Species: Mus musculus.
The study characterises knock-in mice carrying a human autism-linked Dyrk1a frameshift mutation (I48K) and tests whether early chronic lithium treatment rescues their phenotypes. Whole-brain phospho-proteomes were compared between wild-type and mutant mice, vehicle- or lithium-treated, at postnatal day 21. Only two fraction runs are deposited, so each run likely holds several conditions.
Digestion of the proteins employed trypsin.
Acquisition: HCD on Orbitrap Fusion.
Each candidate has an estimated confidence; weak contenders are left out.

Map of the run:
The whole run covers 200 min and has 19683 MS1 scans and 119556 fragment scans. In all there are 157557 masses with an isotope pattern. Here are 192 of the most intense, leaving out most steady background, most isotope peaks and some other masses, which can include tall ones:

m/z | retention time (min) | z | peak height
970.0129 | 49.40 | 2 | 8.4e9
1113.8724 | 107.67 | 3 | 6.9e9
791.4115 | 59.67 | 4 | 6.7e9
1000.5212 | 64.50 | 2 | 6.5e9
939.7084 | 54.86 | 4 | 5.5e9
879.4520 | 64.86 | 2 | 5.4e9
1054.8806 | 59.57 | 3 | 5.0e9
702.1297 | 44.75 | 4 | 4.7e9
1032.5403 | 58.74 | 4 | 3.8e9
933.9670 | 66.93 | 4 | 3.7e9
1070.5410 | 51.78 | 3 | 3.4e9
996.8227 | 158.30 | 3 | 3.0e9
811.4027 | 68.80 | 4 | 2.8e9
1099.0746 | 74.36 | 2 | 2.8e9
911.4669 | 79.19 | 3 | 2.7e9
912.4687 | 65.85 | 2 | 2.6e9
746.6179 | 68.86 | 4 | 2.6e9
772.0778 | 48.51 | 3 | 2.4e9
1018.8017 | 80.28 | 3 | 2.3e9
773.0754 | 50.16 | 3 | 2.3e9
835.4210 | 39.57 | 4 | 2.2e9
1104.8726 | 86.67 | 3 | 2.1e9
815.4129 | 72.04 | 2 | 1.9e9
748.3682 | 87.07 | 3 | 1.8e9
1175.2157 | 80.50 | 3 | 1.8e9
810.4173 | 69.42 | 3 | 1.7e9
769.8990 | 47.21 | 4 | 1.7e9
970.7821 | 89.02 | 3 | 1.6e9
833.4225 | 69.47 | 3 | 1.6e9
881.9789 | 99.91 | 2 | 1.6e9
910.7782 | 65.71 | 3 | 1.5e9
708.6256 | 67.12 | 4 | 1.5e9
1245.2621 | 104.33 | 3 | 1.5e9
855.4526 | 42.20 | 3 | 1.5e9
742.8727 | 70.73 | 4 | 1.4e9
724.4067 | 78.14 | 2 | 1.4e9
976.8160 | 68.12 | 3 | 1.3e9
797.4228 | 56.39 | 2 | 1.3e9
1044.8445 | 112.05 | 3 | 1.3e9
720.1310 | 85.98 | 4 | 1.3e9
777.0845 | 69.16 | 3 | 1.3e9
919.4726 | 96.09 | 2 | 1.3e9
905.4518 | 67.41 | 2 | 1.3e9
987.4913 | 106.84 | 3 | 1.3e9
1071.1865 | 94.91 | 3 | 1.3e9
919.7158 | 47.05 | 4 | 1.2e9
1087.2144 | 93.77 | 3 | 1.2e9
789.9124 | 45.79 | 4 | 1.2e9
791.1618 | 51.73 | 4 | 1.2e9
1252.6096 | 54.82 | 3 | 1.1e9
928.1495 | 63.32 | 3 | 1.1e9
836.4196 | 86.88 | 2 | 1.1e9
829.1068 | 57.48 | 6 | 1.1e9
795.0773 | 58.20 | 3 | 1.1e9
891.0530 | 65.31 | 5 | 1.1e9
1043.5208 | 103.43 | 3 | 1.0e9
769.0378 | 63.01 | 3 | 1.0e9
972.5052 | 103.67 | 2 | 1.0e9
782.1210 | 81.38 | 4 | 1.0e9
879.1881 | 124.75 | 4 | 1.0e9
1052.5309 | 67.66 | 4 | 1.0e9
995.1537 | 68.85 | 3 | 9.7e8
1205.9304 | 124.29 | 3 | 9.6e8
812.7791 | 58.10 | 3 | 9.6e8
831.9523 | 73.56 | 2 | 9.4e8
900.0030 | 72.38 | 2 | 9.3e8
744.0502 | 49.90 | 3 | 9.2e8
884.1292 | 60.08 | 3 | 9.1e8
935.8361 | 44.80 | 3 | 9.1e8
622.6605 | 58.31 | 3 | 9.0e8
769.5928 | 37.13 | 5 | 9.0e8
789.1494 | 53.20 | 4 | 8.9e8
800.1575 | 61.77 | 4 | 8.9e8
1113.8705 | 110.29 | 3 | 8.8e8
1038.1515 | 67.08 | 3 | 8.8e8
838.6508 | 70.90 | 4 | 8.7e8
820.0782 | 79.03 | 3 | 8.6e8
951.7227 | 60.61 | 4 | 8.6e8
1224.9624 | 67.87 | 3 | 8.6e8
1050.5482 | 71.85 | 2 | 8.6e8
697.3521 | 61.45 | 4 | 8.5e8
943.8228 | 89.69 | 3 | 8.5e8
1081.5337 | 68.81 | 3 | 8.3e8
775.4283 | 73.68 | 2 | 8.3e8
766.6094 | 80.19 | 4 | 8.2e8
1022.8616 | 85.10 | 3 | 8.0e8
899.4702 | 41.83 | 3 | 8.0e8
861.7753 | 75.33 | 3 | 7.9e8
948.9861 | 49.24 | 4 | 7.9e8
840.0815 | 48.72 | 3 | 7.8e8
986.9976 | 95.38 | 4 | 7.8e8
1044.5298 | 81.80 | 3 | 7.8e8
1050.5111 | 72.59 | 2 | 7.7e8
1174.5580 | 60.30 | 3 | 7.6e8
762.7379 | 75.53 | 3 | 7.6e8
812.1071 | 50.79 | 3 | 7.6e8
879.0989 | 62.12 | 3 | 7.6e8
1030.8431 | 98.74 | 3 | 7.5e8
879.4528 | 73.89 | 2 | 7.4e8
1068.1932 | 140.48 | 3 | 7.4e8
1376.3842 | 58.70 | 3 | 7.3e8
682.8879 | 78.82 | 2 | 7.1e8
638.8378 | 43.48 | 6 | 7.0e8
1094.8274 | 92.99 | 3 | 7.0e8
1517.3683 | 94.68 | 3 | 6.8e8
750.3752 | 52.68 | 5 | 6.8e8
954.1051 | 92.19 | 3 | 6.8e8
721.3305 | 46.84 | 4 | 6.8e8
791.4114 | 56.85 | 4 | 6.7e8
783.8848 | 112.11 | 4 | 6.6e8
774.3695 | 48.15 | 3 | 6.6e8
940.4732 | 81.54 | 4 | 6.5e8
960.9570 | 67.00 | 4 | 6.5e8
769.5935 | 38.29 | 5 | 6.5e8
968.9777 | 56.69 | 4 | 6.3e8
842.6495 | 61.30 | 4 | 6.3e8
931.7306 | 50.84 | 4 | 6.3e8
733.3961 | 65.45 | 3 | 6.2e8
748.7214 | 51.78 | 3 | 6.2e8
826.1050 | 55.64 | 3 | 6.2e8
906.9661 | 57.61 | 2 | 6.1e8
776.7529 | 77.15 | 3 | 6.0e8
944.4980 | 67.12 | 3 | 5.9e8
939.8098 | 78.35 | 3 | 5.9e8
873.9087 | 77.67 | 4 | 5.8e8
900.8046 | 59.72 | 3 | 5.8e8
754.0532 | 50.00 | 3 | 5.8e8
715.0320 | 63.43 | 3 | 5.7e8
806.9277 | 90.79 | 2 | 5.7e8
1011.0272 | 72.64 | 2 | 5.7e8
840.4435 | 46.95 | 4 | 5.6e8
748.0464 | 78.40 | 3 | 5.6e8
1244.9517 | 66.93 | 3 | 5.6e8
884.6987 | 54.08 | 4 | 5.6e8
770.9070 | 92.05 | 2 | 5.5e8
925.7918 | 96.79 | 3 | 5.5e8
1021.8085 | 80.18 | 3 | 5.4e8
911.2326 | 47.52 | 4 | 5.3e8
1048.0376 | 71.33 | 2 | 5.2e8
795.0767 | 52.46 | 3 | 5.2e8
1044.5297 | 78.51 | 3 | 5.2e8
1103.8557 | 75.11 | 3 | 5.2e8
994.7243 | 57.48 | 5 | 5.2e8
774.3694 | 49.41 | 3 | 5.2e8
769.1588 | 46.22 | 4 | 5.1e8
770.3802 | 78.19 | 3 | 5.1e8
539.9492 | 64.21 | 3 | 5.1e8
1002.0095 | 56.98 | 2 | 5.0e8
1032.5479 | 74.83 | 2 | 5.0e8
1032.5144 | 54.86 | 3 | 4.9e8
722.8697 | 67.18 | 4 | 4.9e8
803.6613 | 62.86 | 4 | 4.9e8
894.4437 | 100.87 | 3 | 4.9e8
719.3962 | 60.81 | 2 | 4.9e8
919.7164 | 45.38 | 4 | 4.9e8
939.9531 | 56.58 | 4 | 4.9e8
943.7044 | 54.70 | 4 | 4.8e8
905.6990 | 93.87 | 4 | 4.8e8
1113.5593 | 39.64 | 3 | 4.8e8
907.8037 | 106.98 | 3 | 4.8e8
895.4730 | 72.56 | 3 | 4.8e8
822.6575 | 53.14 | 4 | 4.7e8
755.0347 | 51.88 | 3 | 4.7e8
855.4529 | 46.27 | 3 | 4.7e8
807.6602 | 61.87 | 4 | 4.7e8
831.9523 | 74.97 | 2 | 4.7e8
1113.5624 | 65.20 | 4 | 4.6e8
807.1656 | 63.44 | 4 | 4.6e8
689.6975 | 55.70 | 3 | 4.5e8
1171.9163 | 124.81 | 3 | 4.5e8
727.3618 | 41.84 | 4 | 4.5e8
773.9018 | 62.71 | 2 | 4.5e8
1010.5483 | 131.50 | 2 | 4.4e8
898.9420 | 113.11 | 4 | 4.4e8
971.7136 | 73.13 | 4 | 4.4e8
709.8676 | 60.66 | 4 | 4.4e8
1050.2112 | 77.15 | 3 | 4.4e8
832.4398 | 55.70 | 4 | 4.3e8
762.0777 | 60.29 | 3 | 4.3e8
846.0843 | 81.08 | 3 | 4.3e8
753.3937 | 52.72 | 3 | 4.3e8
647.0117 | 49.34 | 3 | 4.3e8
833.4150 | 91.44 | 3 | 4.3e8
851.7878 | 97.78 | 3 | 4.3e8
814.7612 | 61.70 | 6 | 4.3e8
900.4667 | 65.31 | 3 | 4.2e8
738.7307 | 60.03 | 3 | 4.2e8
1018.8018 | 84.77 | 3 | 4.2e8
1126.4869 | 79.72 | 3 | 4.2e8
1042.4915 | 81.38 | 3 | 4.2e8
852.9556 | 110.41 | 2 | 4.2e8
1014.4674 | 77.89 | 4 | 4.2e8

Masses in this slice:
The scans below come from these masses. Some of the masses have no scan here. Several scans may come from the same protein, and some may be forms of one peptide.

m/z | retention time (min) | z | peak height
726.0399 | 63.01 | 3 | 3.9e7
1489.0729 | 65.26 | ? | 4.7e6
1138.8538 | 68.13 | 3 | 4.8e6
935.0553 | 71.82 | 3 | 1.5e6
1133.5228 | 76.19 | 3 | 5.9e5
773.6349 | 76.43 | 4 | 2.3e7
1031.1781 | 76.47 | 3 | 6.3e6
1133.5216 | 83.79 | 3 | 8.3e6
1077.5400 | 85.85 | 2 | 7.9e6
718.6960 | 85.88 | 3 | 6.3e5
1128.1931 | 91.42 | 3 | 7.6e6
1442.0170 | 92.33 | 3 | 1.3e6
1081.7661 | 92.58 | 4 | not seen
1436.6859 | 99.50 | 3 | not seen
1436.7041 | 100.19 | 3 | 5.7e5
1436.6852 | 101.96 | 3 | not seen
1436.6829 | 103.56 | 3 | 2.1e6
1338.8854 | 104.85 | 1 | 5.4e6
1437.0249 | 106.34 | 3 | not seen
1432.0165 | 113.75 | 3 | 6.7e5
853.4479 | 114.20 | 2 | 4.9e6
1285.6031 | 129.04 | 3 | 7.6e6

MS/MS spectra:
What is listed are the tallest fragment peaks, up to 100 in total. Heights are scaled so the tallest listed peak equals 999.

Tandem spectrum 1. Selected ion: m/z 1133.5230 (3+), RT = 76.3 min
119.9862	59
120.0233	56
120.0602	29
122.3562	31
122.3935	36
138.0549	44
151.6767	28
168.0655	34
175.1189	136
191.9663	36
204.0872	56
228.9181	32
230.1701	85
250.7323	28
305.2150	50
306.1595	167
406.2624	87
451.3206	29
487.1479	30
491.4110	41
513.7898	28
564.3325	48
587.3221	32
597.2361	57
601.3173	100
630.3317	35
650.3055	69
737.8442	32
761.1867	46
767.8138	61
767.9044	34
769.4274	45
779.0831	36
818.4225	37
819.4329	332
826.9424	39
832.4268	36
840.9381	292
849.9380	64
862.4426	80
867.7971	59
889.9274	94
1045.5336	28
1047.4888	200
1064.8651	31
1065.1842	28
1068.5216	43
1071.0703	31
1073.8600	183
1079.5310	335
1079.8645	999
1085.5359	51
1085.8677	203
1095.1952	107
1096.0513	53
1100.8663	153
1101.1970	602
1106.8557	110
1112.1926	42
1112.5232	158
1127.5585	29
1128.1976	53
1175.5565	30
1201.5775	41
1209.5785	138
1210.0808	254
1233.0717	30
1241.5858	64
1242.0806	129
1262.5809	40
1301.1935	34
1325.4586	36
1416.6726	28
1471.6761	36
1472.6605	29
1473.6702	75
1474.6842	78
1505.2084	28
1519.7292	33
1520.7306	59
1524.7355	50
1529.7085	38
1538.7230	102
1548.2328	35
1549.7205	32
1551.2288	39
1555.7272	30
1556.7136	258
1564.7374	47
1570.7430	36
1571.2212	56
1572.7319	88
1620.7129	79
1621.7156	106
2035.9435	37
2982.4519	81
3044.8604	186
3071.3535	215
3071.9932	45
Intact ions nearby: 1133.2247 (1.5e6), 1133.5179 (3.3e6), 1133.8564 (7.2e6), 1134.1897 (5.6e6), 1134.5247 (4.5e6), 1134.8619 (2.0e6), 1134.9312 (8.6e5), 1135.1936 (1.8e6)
Top candidate: [TMTpro]-TGTWS[Phospho]PERGPPIDM[Oxidation]PNSQPNSQSVEMR
Confidence in the match: 99%
Matched peaks: 175.1189 [y1] | 305.2150 [intact tag] | 306.1595 [y2] | 406.2624 [b1] | 564.3325 [b3] | 601.3173 [b8-H3PO4(2+)] | 650.3055 [b8(2+)] | 819.4329 [b5-H3PO4] | 840.9381 [b13-H3PO4(2+)] | 889.9274 [b13(2+)] | 1045.5336 [b7-H3PO4] | 1047.4888 [y9] | 1100.8663 [prec-H3PO4(3+)] | 1112.1926 [prec-CH4SO(3+)] | 1112.5232 [prec-CH4SO(3+) isotope] | 1127.5585 [b18-H3PO4(2+)] | 1175.5565 [y10] | 1209.5785 [y22-CH4SO(2+)] | 1210.0808 [y22-CH4SO(2+) isotope] | 1241.5858 [y22(2+)] | 1242.0806 [y22(2+) isotope] | 1262.5809 [y11] | 1473.6702 [y13] | 1474.6842 [y13 isotope] | 1556.7136 [y14-CH4SO] | 1620.7129 [y14] | 1621.7156 [y14 isotope] | 2035.9435 [y19-CH4SO]

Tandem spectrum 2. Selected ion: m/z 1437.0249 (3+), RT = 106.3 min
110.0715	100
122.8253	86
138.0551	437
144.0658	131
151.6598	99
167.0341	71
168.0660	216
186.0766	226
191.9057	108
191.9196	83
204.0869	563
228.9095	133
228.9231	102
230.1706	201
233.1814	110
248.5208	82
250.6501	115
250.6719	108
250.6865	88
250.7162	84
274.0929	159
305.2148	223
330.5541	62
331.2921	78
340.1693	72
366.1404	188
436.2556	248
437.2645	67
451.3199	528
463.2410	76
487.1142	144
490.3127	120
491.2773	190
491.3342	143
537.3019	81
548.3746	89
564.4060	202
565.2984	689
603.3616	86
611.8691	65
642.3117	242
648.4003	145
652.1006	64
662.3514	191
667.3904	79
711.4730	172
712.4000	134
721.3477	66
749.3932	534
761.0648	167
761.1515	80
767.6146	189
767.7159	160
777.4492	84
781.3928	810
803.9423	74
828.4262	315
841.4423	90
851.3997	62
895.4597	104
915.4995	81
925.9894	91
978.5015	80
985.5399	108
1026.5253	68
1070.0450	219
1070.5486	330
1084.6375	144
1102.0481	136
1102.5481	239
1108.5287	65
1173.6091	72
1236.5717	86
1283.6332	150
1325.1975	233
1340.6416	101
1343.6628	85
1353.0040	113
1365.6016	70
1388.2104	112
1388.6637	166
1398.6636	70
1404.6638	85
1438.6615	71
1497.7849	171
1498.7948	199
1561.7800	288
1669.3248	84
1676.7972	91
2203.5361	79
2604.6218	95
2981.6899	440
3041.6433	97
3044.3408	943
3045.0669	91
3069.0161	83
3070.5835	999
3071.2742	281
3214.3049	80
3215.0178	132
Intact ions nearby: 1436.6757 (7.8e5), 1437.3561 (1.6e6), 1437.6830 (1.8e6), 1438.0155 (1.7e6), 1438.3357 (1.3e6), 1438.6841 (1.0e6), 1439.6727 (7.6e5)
Top candidate: [TMTpro]-MEPPS[Phospho]PTQEGGPSQNALPSTQLDPGGGLMAHEGGM[Oxidation]K[TMTpro] picked at isotope +1
Confidence in the match: 90%
Matched peaks: 110.0715 [immonium H] | 305.2148 [intact tag] | 436.2556 [b1] | 451.3199 [y1] | 537.3019 [a2] | 565.2984 [b2] | 642.3117 [int(PSTQLD)] | 648.4003 [y4-CH4SO] | 662.3514 [b3] | 712.4000 [y4] | 749.3932 [y13-CH4SO(2+)] | 777.4492 [y5-CH4SO] | 781.3928 [y13(2+)] | 828.4262 [b5-H3PO4] | 841.4423 [y5] | 978.5015 [y6] | 985.5399 [y7-CH4SO] | 1026.5253 [b7-H3PO4] | 1070.0450 [y19-CH4SO(2+)] | 1070.5486 [y19-CH4SO(2+) isotope] | 1102.0481 [y19(2+)] | 1102.5481 [y19(2+) isotope] | 1283.6332 [b9-H3PO4] | 1340.6416 [b10-H3PO4] | 1497.7849 [y13-CH4SO] | 1498.7948 [y13-CH4SO isotope] | 1561.7800 [y13] | 1676.7972 [y14]

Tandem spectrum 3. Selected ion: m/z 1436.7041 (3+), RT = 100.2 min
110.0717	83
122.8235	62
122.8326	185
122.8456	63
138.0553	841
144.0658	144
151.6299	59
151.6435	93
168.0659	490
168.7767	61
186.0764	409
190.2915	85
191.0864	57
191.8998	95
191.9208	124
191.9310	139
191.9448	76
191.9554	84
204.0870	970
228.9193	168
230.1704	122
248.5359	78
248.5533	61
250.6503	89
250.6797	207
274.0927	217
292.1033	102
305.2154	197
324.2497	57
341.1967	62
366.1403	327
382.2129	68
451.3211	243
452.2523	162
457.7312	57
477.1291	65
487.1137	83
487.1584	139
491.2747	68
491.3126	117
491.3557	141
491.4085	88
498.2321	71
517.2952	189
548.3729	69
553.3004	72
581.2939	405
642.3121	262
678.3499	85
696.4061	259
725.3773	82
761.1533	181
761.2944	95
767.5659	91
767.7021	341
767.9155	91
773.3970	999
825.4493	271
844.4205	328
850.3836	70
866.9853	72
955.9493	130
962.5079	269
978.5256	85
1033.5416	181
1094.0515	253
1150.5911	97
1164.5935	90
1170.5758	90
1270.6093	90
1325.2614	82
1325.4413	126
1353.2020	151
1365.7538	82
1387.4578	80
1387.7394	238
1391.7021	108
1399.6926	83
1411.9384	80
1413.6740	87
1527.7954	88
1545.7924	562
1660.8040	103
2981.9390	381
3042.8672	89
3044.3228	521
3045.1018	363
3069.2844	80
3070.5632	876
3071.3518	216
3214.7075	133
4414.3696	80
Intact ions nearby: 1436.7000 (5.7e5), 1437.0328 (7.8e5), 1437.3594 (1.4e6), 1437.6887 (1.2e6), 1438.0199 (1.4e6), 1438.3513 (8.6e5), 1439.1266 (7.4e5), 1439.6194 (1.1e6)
Top candidate: [TMTpro]-M[Oxidation]EPPS[Phospho]PTQEGGPSQNALPSTQLDPGGGLMAHEGGMK[TMTpro]
Confidence in the match: 85%
Matched peaks: 110.0717 [immonium H] | 305.2154 [intact tag] | 382.2129 [int(PGGGL)] | 451.3211 [y1] | 452.2523 [b1] | 498.2321 [int(PSQNA)] | 517.2952 [b2-CH4SO] | 553.3004 [a2] | 581.2939 [b2] | 642.3121 [int(PSTQLD)] | 678.3499 [b3] | 696.4061 [y4] | 773.3970 [y13(2+)] | 825.4493 [y5] | 844.4205 [b5-H3PO4] | 962.5079 [y6] | 1033.5416 [y7] | 1094.0515 [y19(2+)] | 1150.5911 [y20(2+)] | 1164.5935 [y8] | 1170.5758 [b8-H3PO4] | 1391.7021 [y11] | 1413.6740 [b11-H3PO4] | 1545.7924 [y13] | 1660.8040 [y14]

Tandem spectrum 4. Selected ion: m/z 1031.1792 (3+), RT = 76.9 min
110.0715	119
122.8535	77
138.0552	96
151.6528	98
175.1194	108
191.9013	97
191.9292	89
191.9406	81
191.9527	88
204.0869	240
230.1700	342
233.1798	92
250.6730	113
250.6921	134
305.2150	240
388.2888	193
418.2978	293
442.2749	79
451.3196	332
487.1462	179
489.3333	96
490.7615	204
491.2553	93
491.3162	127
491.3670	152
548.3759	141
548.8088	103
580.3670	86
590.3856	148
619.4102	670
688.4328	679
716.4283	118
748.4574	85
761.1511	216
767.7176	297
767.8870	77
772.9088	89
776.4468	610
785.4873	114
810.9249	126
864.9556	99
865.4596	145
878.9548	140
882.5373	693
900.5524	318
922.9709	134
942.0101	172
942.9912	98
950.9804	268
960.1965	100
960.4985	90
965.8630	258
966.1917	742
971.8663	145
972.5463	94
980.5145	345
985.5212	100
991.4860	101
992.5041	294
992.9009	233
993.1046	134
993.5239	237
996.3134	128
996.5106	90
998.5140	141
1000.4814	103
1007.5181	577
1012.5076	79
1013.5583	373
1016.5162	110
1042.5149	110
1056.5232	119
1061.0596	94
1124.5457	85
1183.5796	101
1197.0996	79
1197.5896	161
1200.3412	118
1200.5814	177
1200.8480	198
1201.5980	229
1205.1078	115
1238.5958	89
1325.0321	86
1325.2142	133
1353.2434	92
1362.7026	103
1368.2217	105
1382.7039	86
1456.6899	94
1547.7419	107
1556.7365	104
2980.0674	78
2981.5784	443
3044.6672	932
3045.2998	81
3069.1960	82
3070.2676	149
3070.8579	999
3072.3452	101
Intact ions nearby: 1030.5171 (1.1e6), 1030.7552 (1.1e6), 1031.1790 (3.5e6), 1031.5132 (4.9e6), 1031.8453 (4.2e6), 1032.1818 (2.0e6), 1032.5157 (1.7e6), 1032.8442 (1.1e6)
Top candidate: [TMTpro]-LATGEPAS[Phospho]PHDSLGHSGLPPS[Phospho]PAK[TMTpro]
Confidence in the match: 98%
Matched peaks: 110.0715 [immonium H] | 305.2150 [intact tag] | 418.2978 [b1] | 451.3196 [y1] | 489.3333 [b2] | 490.7615 [y6(2+)] | 590.3856 [b3] | 619.4102 [y3] | 688.4328 [y4-H3PO4] | 748.4574 [a5] | 772.9088 [y12(2+)] | 776.4468 [b5] | 785.4873 [y5-H3PO4] | 865.4596 [y5-H2O] | 878.9548 [b15-H3PO4(2+)] | 882.5373 [y6-H3PO4] | 942.0101 [y16-H3PO4(2+)] | 950.9804 [b17-H3PO4(2+)] | 980.5145 [y6] | 998.5140 [prec-H3PO4(3+)] | 1007.5181 [b18-H3PO4(2+)] | 1013.5583 [b8-H3PO4] | 1362.7026 [b11-H3PO4]

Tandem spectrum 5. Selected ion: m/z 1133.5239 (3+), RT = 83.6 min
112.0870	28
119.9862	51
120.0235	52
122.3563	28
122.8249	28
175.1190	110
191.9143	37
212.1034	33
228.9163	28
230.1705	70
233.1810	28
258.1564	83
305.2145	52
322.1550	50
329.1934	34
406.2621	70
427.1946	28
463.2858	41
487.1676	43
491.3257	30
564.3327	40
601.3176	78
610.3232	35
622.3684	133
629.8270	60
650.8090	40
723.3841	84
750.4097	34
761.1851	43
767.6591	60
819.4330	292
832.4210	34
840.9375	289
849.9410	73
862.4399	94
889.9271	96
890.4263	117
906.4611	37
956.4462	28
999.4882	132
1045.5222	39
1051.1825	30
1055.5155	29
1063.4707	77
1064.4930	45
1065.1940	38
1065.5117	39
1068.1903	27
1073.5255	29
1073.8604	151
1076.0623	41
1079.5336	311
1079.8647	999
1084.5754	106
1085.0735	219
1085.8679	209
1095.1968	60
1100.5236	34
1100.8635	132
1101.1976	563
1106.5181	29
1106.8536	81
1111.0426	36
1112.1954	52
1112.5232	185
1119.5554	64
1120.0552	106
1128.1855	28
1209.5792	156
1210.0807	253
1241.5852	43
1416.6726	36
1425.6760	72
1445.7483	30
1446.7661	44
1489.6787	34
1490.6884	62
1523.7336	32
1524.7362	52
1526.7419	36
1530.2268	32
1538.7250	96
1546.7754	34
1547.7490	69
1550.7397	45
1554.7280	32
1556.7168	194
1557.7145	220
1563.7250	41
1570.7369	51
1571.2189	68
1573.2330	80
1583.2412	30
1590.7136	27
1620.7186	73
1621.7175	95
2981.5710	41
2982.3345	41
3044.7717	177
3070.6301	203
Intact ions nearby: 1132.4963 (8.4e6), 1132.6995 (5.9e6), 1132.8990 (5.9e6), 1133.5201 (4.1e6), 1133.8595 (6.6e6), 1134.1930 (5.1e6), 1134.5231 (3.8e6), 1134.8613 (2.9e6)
The same precursor as scan 1, but 7 min later. A modification may sit on another residue here, which would move the fragments between the two sites. Recurring here: that scan's b1, b3, b13(2+), y1, y14 and y22(2+).
Top candidate: [TMTpro]-TGTWS[Phospho]PERGPPIDMPNSQPNSQSVEM[Oxidation]R
Confidence in the match: 99%
Matched peaks: 112.0870 [immonium R-NH3] | 175.1190 [y1] | 258.1564 [y2-CH4SO] | 305.2145 [intact tag] | 322.1550 [y2] | 406.2621 [b1] | 427.1946 [int(PNSQ)] | 463.2858 [b2] | 564.3327 [b3] | 601.3176 [b8-H3PO4(2+)] | 629.8270 [b9-H3PO4(2+)] | 750.4097 [b4] | 819.4330 [b5-H3PO4] | 832.4210 [b12(2+)] | 840.9375 [b13-H3PO4(2+)] | 889.9271 [b13(2+)] | 890.4263 [b13(2+) isotope] | 906.4611 [b14-H3PO4(2+)] | 999.4882 [y9-CH4SO] | 1045.5222 [b7-H3PO4] | 1055.5155 [b17-H3PO4(2+)] | 1063.4707 [y9] | 1100.8635 [prec-H3PO4(3+)] | 1112.1954 [prec-CH4SO(3+)] | 1112.5232 [prec-CH4SO(3+) isotope] | 1119.5554 [b18-H3PO4(2+)] | 1120.0552 [b18-H3PO4(2+) isotope] | 1209.5792 [y22-CH4SO(2+)] | 1210.0807 [y22-CH4SO(2+) isotope] | 1241.5852 [y22(2+)] | 1425.6760 [b24-H3PO4(2+)] | 1489.6787 [y13] | 1490.6884 [y13 isotope] | 1550.7397 [b11] | 1556.7168 [y14-CH4SO] | 1557.7145 [y14-CH4SO isotope] | 1563.7250 [b26-H3PO4(2+)] | 1620.7186 [y14] | 1621.7175 [y14 isotope]

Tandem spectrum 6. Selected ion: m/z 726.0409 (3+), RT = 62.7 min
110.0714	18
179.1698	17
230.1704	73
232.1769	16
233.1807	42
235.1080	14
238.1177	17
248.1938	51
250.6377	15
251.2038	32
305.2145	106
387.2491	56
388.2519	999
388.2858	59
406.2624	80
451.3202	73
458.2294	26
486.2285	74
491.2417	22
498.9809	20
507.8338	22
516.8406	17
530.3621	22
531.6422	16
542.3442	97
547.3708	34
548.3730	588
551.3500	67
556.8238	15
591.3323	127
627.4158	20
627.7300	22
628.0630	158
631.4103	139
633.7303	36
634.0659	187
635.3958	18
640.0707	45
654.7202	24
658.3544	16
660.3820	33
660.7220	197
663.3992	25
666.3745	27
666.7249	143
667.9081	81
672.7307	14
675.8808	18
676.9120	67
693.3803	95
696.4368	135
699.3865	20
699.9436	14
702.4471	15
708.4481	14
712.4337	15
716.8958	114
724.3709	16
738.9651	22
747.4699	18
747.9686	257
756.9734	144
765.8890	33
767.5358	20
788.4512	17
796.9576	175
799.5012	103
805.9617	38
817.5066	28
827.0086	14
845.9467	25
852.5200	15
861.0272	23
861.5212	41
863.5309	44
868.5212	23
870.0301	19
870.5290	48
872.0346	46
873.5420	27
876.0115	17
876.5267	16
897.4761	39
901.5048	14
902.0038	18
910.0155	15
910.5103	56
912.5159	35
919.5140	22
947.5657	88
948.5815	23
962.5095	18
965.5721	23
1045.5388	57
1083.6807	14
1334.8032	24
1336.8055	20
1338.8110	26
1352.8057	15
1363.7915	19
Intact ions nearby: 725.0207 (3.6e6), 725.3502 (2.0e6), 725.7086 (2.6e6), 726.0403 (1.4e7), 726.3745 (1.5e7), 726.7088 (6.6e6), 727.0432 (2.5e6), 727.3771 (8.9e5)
Top candidate: [TMTpro]-TPNNPGNPS[Phospho]NPGPPK[TMTpro]
Confidence in the match: 25%
Close rivals: [TMTpro]-T[Phospho]PNNPGNPSNPGPPK[TMTpro] (25%)
Positional isomers that this scan does not fully resolve.
Matched peaks (first sequence): 305.2145 [intact tag] | 406.2624 [b1] | 451.3202 [y1] | 530.3621 [y2-H2O] | 548.3730 [y2] | 627.4158 [y3-H2O] | 693.3803 [prec-H3PO4(3+)] | 702.4471 [y4] | 799.5012 [y5]

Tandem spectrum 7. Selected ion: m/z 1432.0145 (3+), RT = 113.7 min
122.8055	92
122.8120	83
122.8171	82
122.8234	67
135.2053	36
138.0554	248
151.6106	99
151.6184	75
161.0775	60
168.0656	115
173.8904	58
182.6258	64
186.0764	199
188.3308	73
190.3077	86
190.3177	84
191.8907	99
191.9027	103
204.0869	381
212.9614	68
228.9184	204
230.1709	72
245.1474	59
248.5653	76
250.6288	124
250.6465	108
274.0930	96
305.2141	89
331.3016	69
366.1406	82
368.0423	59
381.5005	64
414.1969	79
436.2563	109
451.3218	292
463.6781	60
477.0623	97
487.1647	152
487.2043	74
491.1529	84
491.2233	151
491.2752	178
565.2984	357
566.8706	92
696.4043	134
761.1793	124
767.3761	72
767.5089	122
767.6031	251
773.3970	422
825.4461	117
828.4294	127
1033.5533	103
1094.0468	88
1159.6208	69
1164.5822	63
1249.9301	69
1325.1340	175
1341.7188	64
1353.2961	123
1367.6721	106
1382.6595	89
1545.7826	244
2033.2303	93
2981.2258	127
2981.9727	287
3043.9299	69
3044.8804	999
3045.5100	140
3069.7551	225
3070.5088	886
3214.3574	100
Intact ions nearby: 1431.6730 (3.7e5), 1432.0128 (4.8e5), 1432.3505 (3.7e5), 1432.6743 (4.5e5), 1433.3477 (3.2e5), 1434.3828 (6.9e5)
Top candidate: [TMTpro]-MEPPS[Phospho]PTQEGGPSQNALPSTQLDPGGGLMAHEGGMK[TMTpro] picked at isotope +2
Confidence in the match: 60%
Close rivals: [TMTpro]-MEPPS[Phospho]PTQEGGPSQN[Deamidated]ALPSTQLDPGGGLMAHEGGMK[TMTpro] picked at isotope +1 (15%)
Deamidation and a 13C precursor both add about 1 Da.
Matched peaks (first sequence): 305.2141 [intact tag] | 436.2563 [b1] | 451.3218 [y1] | 565.2984 [b2] | 696.4043 [y4] | 773.3970 [y13(2+)] | 825.4461 [y5] | 828.4294 [b5-H3PO4] | 1033.5533 [y7] | 1094.0468 [y19(2+)] | 1164.5822 [y8] | 1545.7826 [y13]

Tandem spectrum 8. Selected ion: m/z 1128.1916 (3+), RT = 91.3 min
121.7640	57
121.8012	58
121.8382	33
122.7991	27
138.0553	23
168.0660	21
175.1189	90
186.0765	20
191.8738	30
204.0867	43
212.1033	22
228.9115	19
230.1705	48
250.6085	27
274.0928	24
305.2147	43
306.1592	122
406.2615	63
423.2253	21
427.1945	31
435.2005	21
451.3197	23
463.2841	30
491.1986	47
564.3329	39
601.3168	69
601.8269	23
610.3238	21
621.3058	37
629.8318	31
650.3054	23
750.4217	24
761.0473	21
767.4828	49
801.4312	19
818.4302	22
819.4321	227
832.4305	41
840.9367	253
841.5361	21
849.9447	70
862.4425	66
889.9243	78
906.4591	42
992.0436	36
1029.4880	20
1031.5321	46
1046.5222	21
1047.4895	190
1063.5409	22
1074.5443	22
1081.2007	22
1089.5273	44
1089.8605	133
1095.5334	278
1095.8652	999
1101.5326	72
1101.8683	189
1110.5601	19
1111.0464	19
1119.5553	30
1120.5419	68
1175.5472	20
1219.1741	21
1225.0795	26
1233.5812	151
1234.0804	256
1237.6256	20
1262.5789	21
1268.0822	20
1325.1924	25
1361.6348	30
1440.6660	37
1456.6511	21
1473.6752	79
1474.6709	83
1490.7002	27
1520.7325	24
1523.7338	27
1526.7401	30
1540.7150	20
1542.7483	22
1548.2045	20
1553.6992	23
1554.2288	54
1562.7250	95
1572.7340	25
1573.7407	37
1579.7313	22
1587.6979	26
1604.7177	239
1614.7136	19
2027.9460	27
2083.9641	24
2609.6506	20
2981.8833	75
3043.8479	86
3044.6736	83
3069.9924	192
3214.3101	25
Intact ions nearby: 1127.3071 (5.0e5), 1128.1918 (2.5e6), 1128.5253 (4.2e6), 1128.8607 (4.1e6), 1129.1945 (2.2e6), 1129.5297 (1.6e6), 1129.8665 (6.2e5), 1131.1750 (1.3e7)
Relative to scan 1, this peptide measures about 15.99 Da lighter. Shared peaks include that scan's b8(2+), b13(2+), y1, y2, y9, y10, y11 and y13. Moved by the same mass, divided by the ion's charge: that scan's y14 to 1604.7177, y22(2+) to 1233.5812.
Top candidate: [TMTpro]-TGTWS[Phospho]PERGPPIDMPNSQPNSQSVEMR
Confidence in the match: 99%
Matched peaks: 175.1189 [y1] | 305.2147 [intact tag] | 306.1592 [y2] | 406.2615 [b1] | 423.2253 [int(PPID)] | 427.1945 [int(PNSQ)] | 435.2005 [y3] | 463.2841 [b2] | 564.3329 [b3] | 601.3168 [b8-H3PO4(2+)] | 621.3058 [y5] | 629.8318 [b9-H3PO4(2+)] | 650.3054 [b8(2+)] | 819.4321 [b5-H3PO4] | 840.9367 [b13-H3PO4(2+)] | 889.9243 [b13(2+)] | 906.4591 [b14-H3PO4(2+)] | 1029.4880 [y9-H2O] | 1047.4895 [y9] | 1095.5334 [prec-H3PO4(3+)] | 1095.8652 [prec-H3PO4(3+) isotope] | 1119.5553 [b18-H3PO4(2+)] | 1120.5419 [y20(2+)] | 1175.5472 [y10] | 1233.5812 [y22(2+)] | 1234.0804 [y22(2+) isotope] | 1262.5789 [y11] | 1268.0822 [y23-H3PO4(2+)] | 1456.6511 [y13-NH3] | 1473.6752 [y13] | 1474.6709 [b24(2+)] | 1587.6979 [y14-NH3] | 1604.7177 [y14] | 2083.9641 [y19]

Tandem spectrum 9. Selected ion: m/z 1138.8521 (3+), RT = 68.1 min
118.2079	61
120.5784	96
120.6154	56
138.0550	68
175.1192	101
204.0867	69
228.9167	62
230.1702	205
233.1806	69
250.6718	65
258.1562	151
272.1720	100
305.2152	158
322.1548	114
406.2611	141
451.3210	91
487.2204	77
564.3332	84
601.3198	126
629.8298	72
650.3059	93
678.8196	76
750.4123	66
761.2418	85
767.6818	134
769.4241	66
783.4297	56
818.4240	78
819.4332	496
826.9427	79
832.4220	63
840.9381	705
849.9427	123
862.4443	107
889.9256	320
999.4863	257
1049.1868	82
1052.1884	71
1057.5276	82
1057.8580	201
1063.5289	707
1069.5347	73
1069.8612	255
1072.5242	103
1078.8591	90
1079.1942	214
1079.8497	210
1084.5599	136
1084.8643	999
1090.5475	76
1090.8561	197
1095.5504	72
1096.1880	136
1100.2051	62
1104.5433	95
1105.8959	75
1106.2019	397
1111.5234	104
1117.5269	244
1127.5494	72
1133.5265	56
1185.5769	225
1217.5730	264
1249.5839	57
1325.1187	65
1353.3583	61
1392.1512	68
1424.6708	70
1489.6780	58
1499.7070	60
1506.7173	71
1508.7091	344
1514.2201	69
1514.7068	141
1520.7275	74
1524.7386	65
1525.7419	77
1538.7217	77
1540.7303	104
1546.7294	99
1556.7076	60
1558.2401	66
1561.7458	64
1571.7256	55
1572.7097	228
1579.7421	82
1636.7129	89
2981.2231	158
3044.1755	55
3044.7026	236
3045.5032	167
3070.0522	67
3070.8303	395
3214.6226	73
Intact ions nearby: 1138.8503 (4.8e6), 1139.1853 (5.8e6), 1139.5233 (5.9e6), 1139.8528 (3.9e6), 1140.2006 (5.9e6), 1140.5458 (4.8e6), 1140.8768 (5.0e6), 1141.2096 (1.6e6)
Against scan 5, this peptide measures about 15.98 Da heavier. Recurring here: scan 5's b1, b3, b4, b12(2+), b13(2+), y1, y2 and y13. Moved by the same mass, divided by the ion's charge: that scan's y14 to 1636.7129, y22(2+) to 1249.5839.
Top candidate: [TMTpro]-TGTWS[Phospho]PERGPPIDM[Oxidation]PNSQPNSQSVEM[Oxidation]R
Confidence in the match: 99%
Matched peaks: 175.1192 [y1] | 258.1562 [y2-CH4SO] | 305.2152 [intact tag] | 322.1548 [y2] | 406.2611 [b1] | 564.3332 [b3] | 601.3198 [b8-H3PO4(2+)] | 629.8298 [b9-H3PO4(2+)] | 650.3059 [b8(2+)] | 678.8196 [b9(2+)] | 750.4123 [b4] | 783.4297 [b12-H3PO4(2+)] | 819.4332 [b5-H3PO4] | 832.4220 [b12(2+)] | 840.9381 [b13-H3PO4(2+)] | 889.9256 [b13(2+)] | 999.4863 [y9-CH4SO] | 1063.5289 [b17-H3PO4(2+)] | 1106.2019 [prec-H3PO4(3+)] | 1117.5269 [prec-CH4SO(3+)] | 1127.5494 [b18-H3PO4(2+)] | 1217.5730 [y22-CH4SO(2+)] | 1249.5839 [y22(2+)] | 1489.6780 [y13] | 1571.7256 [b26-H3PO4(2+)] | 1572.7097 [y14-CH4SO] | 1636.7129 [y14]

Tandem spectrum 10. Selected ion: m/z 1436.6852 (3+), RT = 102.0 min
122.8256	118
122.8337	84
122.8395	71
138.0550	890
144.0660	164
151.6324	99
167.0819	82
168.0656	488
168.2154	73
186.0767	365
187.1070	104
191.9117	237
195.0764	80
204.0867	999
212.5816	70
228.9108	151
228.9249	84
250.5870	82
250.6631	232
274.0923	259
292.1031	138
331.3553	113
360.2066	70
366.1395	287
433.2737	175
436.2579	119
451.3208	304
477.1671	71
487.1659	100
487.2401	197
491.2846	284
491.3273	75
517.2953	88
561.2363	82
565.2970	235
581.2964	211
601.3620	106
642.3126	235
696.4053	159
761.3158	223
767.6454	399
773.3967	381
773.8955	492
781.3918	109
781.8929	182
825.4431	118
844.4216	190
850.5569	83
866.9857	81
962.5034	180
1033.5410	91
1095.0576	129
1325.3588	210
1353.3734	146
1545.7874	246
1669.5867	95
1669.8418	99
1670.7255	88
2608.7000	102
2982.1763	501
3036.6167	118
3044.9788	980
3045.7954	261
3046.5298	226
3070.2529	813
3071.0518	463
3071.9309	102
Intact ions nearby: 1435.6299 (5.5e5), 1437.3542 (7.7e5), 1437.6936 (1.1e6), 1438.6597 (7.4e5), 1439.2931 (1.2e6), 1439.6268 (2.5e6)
Same precursor as scan 3, but 2 min later. Recurring here: scan 3's b2, y1, y4, y5, y6, y7, y13 and y13(2+).
Top candidate: [TMTpro]-M[Oxidation]EPPS[Phospho]PTQEGGPSQNALPSTQLDPGGGLMAHEGGMK[TMTpro]
Confidence in the match: 80%
Matched peaks: 451.3208 [y1] | 517.2953 [b2-CH4SO] | 581.2964 [b2] | 696.4053 [y4] | 773.3967 [y13(2+)] | 773.8955 [y13(2+) isotope] | 825.4431 [y5] | 844.4216 [b5-H3PO4] | 962.5034 [y6] | 1033.5410 [y7] | 1545.7874 [y13]

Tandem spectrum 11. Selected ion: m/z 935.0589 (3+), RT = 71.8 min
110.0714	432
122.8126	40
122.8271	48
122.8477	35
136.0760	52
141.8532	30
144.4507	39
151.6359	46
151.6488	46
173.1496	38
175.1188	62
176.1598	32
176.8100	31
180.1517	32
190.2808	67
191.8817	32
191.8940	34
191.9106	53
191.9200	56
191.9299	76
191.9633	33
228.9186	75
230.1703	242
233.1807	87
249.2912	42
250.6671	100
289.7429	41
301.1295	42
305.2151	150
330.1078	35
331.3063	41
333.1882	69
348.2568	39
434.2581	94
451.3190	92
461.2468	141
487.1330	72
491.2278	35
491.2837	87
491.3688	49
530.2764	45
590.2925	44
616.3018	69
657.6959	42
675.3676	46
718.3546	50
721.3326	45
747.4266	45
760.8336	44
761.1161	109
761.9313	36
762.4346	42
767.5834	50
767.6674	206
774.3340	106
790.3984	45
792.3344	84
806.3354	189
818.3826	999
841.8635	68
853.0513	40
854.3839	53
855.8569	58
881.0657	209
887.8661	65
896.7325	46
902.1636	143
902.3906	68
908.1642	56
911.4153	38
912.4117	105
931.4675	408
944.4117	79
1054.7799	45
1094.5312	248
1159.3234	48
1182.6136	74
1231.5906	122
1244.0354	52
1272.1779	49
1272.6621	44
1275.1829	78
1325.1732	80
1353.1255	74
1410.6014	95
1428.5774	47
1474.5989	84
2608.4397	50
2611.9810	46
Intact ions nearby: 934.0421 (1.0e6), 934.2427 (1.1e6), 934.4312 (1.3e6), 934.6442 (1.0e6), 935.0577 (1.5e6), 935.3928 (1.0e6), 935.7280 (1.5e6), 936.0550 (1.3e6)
Top candidate: [TMTpro]-EM[Oxidation]GTDGYS[Phospho]DSEHYLPMEGQTR
Confidence in the match: 70%
Close rivals: [TMTpro]-EM[Oxidation]GTDGYSDS[Phospho]EHYLPMEGQTR (30%)
Positional isomers that this scan does not fully resolve.
Matched peaks (first sequence): 110.0714 [immonium H] | 136.0760 [immonium Y] | 175.1188 [y1] | 301.1295 [int(HY)] | 305.2151 [intact tag] | 434.2581 [b1] | 461.2468 [y4] | 590.2925 [y5] | 616.3018 [y10(2+)] | 675.3676 [b4-CH4SO] | 721.3326 [y6] | 806.3354 [b12-H3PO4(2+)] | 818.3826 [y7] | 854.3839 [b5] | 887.8661 [b13-H3PO4(2+)] | 902.3906 [prec-H3PO4(3+)] | 911.4153 [b6] | 931.4675 [y8] | 944.4117 [b14-H3PO4(2+)] | 1094.5312 [y9] | 1231.5906 [y10] | 1474.5989 [b11-H3PO4]

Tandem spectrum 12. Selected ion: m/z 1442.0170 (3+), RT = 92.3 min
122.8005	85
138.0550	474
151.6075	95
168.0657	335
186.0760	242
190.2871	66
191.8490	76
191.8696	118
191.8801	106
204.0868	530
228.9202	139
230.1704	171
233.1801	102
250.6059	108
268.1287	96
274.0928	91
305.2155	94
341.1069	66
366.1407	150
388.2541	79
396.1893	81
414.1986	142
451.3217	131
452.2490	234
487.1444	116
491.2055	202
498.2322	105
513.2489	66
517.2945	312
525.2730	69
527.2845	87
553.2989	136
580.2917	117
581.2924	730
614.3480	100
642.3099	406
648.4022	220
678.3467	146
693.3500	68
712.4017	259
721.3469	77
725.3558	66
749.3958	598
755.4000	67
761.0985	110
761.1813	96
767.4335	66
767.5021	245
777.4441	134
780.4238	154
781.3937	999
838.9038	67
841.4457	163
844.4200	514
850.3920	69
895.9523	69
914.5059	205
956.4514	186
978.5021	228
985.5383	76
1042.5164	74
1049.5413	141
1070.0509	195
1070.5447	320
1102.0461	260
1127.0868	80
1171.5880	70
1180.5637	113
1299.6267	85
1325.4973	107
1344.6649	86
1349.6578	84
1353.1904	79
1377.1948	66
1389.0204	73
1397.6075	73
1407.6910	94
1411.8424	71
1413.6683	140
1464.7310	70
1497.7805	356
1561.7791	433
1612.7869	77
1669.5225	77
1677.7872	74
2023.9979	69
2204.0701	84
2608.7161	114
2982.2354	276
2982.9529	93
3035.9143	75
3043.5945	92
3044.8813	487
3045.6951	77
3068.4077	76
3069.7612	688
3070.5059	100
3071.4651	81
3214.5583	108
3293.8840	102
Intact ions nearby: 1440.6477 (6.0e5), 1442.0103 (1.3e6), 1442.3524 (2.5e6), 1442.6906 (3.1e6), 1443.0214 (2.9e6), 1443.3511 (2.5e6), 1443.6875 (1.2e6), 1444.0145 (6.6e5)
Relative to scan 3, the neutral mass is about 15.94 Da heavier. Shared peaks include that scan's b1, b2, b3 and y1.
Top candidate: [TMTpro]-M[Oxidation]EPPS[Phospho]PTQEGGPSQNALPSTQLDPGGGLMAHEGGM[Oxidation]K[TMTpro]
Confidence in the match: 95%
Matched peaks: 305.2155 [intact tag] | 414.1986 [int(PSTQ)] | 451.3217 [y1] | 452.2490 [b1] | 498.2322 [int(PSQNA)] | 513.2489 [int(PGGGLM)] | 517.2945 [b2-CH4SO] | 525.2730 [y7(2+)] | 527.2845 [int(PSTQL)] | 553.2989 [a2] | 581.2924 [b2] | 614.3480 [b3-CH4SO] | 642.3099 [int(PSTQLD)] | 648.4022 [y4-CH4SO] | 678.3467 [b3] | 712.4017 [y4] | 749.3958 [y13-CH4SO(2+)] | 777.4441 [y5-CH4SO] | 781.3937 [y13(2+)] | 838.9038 [y14(2+)] | 841.4457 [y5] | 844.4200 [b5-H3PO4] | 914.5059 [y6-CH4SO] | 978.5021 [y6] | 985.5383 [y7-CH4SO] | 1042.5164 [b7-H3PO4] | 1049.5413 [y7] | 1070.0509 [y19-CH4SO(2+)] | 1070.5447 [y19-CH4SO(2+) isotope] | 1102.0461 [y19(2+)] | 1180.5637 [y8] | 1299.6267 [b9-H3PO4] | 1349.6578 [y24-H2O(2+)] | 1397.6075 [b9] | 1407.6910 [y11] | 1413.6683 [b11-H3PO4] | 1464.7310 [y12] | 1497.7805 [y13-CH4SO] | 1561.7791 [y13] | 2023.9979 [b17-H3PO4]

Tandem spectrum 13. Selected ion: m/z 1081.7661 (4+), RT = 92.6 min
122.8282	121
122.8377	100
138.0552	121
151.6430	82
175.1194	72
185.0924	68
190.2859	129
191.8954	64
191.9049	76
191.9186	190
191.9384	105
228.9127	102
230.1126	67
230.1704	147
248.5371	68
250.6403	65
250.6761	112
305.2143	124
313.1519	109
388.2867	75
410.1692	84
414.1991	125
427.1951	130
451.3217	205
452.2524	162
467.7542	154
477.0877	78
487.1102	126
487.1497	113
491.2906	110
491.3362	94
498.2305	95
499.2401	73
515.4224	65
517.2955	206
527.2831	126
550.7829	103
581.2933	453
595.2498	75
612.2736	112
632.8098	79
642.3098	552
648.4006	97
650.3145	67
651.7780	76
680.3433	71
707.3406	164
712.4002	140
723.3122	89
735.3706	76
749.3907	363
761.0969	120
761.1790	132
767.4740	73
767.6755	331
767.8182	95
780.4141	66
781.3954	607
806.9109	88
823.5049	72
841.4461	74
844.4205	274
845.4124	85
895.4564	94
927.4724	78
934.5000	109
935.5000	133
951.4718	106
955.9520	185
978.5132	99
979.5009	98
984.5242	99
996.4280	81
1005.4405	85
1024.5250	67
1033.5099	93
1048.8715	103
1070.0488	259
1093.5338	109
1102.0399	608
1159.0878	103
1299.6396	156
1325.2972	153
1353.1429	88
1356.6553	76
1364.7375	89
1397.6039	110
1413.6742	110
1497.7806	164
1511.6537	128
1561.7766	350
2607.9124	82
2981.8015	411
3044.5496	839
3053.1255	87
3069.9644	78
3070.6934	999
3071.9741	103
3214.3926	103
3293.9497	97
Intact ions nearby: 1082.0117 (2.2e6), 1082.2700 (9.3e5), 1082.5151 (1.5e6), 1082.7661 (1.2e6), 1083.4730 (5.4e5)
The same neutral mass as scan 12, in a different charge state and at about the same time. Shared peaks include that scan's b9, y1, y4, y5, y6, y13, y13(2+) and y19(2+).
Top candidate: [TMTpro]-M[Oxidation]EPPS[Phospho]PTQEGGPSQNALPSTQLDPGGGLMAHEGGM[Oxidation]K[TMTpro]
Confidence in the match: 80%
Close rivals: [TMTpro]-M[Oxidation]EPPSPT[Phospho]QEGGPSQNALPSTQLDPGGGLMAHEGGM[Oxidation]K[TMTpro] (10%)
Positional isomers that this scan does not fully resolve.
Matched peaks (first sequence): 305.2143 [intact tag] | 313.1519 [int(PSQ)] | 414.1991 [int(PSTQ)] | 427.1951 [int(PSQN)] | 451.3217 [y1] | 452.2524 [b1] | 498.2305 [int(PSQNA)] | 517.2955 [b2-CH4SO] | 527.2831 [int(PSTQL)] | 581.2933 [b2] | 642.3098 [int(PSTQLD)] | 648.4006 [y4-CH4SO] | 712.4002 [y4] | 781.3954 [y13(2+)] | 841.4461 [y5] | 844.4205 [b5-H3PO4] | 895.4564 [y15(2+)] | 978.5132 [y6] | 1070.0488 [y19-CH4SO(2+)] | 1093.5338 [y19-NH3(2+)] | 1102.0399 [y19(2+)] | 1299.6396 [b9-H3PO4] | 1356.6553 [b10-H3PO4] | 1397.6039 [b9] | 1413.6742 [b11-H3PO4] | 1497.7806 [y13-CH4SO] | 1511.6537 [b11] | 1561.7766 [y13]

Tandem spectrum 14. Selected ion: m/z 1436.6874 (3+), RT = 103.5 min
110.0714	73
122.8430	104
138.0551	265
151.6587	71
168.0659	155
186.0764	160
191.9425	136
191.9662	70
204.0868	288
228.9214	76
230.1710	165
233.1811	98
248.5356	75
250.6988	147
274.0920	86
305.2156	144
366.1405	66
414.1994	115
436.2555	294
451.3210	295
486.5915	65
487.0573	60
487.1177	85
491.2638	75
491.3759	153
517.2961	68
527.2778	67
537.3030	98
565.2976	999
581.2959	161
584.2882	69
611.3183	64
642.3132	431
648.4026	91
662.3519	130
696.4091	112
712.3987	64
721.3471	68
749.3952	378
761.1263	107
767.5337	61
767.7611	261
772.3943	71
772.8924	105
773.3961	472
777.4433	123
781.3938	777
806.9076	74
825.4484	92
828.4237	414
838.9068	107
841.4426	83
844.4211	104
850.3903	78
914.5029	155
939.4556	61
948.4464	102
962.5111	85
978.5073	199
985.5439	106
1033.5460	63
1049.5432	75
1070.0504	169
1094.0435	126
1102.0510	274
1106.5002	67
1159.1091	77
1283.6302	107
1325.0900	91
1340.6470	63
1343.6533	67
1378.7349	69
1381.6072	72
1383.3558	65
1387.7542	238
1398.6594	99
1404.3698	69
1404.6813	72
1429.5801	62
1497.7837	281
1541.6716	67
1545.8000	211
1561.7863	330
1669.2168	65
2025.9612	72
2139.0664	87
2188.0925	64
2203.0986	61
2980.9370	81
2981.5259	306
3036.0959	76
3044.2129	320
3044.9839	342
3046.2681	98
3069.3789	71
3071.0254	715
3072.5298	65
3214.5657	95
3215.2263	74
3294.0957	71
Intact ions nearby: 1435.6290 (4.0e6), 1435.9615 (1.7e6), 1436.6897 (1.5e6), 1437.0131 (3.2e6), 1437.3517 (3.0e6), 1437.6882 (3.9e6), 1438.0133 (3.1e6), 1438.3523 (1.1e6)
Against scan 12, the neutral mass is about 15.99 Da lighter. The peaks in common include that scan's y4, y5, y6, y7, y13, y13(2+), y14(2+) and y19(2+). Moved by the same mass: that scan's b1 to 436.2555, b2 to 565.2976, b3 to 662.3519, b9 to 1381.6072.
Top candidate: [TMTpro]-MEPPS[Phospho]PTQEGGPSQNALPSTQLDPGGGLMAHEGGM[Oxidation]K[TMTpro]
Confidence in the match: 90%
Matched peaks: 110.0714 [immonium H] | 305.2156 [intact tag] | 414.1994 [int(PSTQ)] | 436.2555 [b1] | 451.3210 [y1] | 537.3030 [a2] | 565.2976 [b2] | 611.3183 [int(PSQNAL)] | 642.3132 [int(PSTQLD)] | 648.4026 [y4-CH4SO] | 662.3519 [b3] | 712.3987 [y4] | 749.3952 [y13-CH4SO(2+)] | 772.3943 [y13-H2O(2+)] | 772.8924 [y13-H2O(2+) isotope] | 777.4433 [y5-CH4SO] | 781.3938 [y13(2+)] | 806.9076 [y14-CH4SO(2+)] | 828.4237 [b5-H3PO4] | 838.9068 [y14(2+)] | 841.4426 [y5] | 914.5029 [y6-CH4SO] | 978.5073 [y6] | 985.5439 [y7-CH4SO] | 1049.5432 [y7] | 1070.0504 [y19-CH4SO(2+)] | 1102.0510 [y19(2+)] | 1106.5002 [b7-H2O] | 1283.6302 [b9-H3PO4] | 1340.6470 [b10-H3PO4] | 1381.6072 [b9] | 1497.7837 [y13-CH4SO] | 1561.7863 [y13] | 2203.0986 [y19]

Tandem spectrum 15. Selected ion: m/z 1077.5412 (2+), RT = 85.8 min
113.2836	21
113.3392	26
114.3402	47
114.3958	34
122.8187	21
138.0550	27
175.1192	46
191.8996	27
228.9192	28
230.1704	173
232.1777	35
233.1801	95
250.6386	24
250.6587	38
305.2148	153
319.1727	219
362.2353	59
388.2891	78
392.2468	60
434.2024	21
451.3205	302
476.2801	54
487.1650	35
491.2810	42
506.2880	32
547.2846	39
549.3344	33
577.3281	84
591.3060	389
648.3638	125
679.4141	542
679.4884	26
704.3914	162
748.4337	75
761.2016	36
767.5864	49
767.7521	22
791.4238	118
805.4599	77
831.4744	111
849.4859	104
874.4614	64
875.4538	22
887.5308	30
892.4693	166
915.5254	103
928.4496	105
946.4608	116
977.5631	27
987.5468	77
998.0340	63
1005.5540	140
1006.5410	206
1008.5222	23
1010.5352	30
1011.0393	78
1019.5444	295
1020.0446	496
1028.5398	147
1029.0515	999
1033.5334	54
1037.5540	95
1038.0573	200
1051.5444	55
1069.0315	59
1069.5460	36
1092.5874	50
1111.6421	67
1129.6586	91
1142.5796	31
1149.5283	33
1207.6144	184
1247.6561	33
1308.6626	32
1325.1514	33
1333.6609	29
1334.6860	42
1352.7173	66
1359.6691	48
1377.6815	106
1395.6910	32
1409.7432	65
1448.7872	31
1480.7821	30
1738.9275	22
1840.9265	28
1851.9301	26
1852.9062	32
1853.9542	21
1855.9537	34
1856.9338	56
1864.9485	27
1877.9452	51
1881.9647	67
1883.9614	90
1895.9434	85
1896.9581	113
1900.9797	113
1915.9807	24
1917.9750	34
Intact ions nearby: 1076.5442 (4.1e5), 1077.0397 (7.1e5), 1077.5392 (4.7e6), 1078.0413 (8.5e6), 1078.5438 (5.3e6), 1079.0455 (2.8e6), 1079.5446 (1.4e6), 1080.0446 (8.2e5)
Top candidate: [TMTpro]-GNDLSTISDTS[Phospho]PMK[TMTpro]
Confidence in the match: 99%
Matched peaks: 305.2148 [intact tag] | 362.2353 [b1] | 451.3205 [y1] | 476.2801 [b2] | 591.3060 [b3] | 679.4141 [y3] | 704.3914 [b4] | 748.4337 [y4-H3PO4] | 791.4238 [b5] | 849.4859 [y5-H3PO4] | 874.4614 [b6-H2O] | 892.4693 [b6] | 977.5631 [a7] | 987.5468 [b7-H2O] | 1005.5540 [b7] | 1028.5398 [prec-H3PO4(2+)] | 1051.5444 [y7-H3PO4] | 1069.0315 [prec-NH3(2+)] | 1092.5874 [b8] | 1149.5283 [y7] | 1207.6144 [b9] | 1308.6626 [b10] | 1352.7173 [y10-H3PO4] | 1377.6815 [b11-H3PO4]

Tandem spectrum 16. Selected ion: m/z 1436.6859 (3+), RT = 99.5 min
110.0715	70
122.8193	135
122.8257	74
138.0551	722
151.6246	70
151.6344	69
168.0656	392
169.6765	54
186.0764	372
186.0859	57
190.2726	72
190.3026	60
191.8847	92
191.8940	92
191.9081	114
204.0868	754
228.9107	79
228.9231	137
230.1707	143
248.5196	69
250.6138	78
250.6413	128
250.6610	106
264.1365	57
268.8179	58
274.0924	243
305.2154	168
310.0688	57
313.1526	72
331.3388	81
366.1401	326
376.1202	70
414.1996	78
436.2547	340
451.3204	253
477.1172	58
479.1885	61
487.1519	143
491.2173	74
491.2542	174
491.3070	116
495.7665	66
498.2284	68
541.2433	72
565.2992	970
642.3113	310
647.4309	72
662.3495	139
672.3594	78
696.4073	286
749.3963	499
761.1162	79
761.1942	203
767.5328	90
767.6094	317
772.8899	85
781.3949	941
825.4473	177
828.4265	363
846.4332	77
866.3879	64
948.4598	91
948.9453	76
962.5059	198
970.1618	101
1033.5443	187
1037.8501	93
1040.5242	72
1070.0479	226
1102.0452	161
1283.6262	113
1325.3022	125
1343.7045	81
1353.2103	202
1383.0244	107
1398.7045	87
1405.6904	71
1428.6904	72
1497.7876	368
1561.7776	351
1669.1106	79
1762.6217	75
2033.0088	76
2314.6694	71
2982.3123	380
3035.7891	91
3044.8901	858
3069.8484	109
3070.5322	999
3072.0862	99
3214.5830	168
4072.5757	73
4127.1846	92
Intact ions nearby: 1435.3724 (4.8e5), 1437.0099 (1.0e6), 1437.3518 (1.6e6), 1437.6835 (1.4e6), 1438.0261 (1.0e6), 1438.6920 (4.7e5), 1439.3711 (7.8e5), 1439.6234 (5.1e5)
Top candidate: [TMTpro]-MEPPS[Phospho]PTQEGGPSQNALPSTQLDPGGGLM[Oxidation]AHEGGMK[TMTpro]
Confidence in the match: 45%
Close rivals: [TMTpro]-MEPPSPT[Phospho]QEGGPSQNALPSTQLDPGGGLM[Oxidation]AHEGGMK[TMTpro] (40%)
Positional isomers that this scan does not fully resolve.
Matched peaks (first sequence): 110.0715 [immonium H] | 305.2154 [intact tag] | 313.1526 [int(PSQ)] | 414.1996 [int(PSTQ)] | 436.2547 [b1] | 451.3204 [y1] | 498.2284 [int(PSQNA)] | 565.2992 [b2] | 642.3113 [int(PSTQLD)] | 662.3495 [b3] | 696.4073 [y4] | 749.3963 [y13-CH4SO(2+)] | 781.3949 [y13(2+)] | 825.4473 [y5] | 828.4265 [b5-H3PO4] | 962.5059 [y6] | 1033.5443 [y7] | 1070.0479 [y19-CH4SO(2+)] | 1102.0452 [y19(2+)] | 1283.6262 [b9-H3PO4] | 1343.7045 [y11-CH4SO] | 1497.7876 [y13-CH4SO] | 1561.7776 [y13]

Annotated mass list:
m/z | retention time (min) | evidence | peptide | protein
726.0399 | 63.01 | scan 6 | [TMTpro]-TPNNPGNPS[Phospho]NPGPPK[TMTpro] (only a guess) | Cacna1a, if the peptide is right
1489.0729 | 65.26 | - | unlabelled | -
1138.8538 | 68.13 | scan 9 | [TMTpro]-TGTWS[Phospho]PERGPPIDM[Oxidation]PNSQPNSQSVEM[Oxidation]R | Cacna1a
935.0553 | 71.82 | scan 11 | [TMTpro]-EM[Oxidation]GTDGYS[Phospho]DSEHYLPMEGQTR (site uncertain) | Cacna1a
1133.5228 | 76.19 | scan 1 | [TMTpro]-TGTWS[Phospho]PERGPPIDM[Oxidation]PNSQPNSQSVEMR | Cacna1a
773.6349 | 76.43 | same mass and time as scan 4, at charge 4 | [TMTpro]-LATGEPAS[Phospho]PHDSLGHSGLPPS[Phospho]PAK[TMTpro] | Cacna1a
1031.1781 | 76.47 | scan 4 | [TMTpro]-LATGEPAS[Phospho]PHDSLGHSGLPPS[Phospho]PAK[TMTpro] | Cacna1a
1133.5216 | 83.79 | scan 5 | [TMTpro]-TGTWS[Phospho]PERGPPIDMPNSQPNSQSVEM[Oxidation]R | Cacna1a
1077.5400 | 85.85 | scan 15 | [TMTpro]-GNDLSTISDTS[Phospho]PMK[TMTpro] | Cacna1a
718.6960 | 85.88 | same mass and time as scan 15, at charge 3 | [TMTpro]-GNDLSTISDTS[Phospho]PMK[TMTpro] | Cacna1a
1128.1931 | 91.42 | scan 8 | [TMTpro]-TGTWS[Phospho]PERGPPIDMPNSQPNSQSVEMR | Cacna1a
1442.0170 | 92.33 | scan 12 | [TMTpro]-M[Oxidation]EPPS[Phospho]PTQEGGPSQNALPSTQLDPGGGLMAHEGGM[Oxidation]K[TMTpro] | Cacna1a
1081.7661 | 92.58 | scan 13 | [TMTpro]-M[Oxidation]EPPS[Phospho]PTQEGGPSQNALPSTQLDPGGGLMAHEGGM[Oxidation]K[TMTpro] (site uncertain) | Cacna1a
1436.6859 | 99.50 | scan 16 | [TMTpro]-MEPPS[Phospho]PTQEGGPSQNALPSTQLDPGGGLM[Oxidation]AHEGGMK[TMTpro] (site uncertain) | Cacna1a
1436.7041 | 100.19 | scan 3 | [TMTpro]-M[Oxidation]EPPS[Phospho]PTQEGGPSQNALPSTQLDPGGGLMAHEGGMK[TMTpro] | Cacna1a
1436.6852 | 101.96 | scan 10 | [TMTpro]-M[Oxidation]EPPS[Phospho]PTQEGGPSQNALPSTQLDPGGGLMAHEGGMK[TMTpro] (uncertain) | Cacna1a, if the peptide is right
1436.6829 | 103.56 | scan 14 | [TMTpro]-MEPPS[Phospho]PTQEGGPSQNALPSTQLDPGGGLMAHEGGM[Oxidation]K[TMTpro] | Cacna1a
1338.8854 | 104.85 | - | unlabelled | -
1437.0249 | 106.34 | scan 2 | [TMTpro]-MEPPS[Phospho]PTQEGGPSQNALPSTQLDPGGGLMAHEGGM[Oxidation]K[TMTpro] picked at isotope +1 | Cacna1a
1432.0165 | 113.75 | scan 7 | [TMTpro]-MEPPS[Phospho]PTQEGGPSQNALPSTQLDPGGGLMAHEGGMK[TMTpro] picked at isotope +2 (uncertain) | Cacna1a, if the peptide is right
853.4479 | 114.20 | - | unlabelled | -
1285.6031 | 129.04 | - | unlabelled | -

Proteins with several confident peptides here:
- Scans 1, 2, 3, 4, 5, 8, 9, 11, 12, 13, 14, 15 and 16: 5 peptides of Voltage-dependent P/Q-type calcium channel subunit alpha-1A (Cacna1a, P97445). These scans cover residues 1031-1054, 1942-1977, 1994-2041 and 2061-2074 of its 2368 residues. Scans 6, 7 and 10 may belong here too.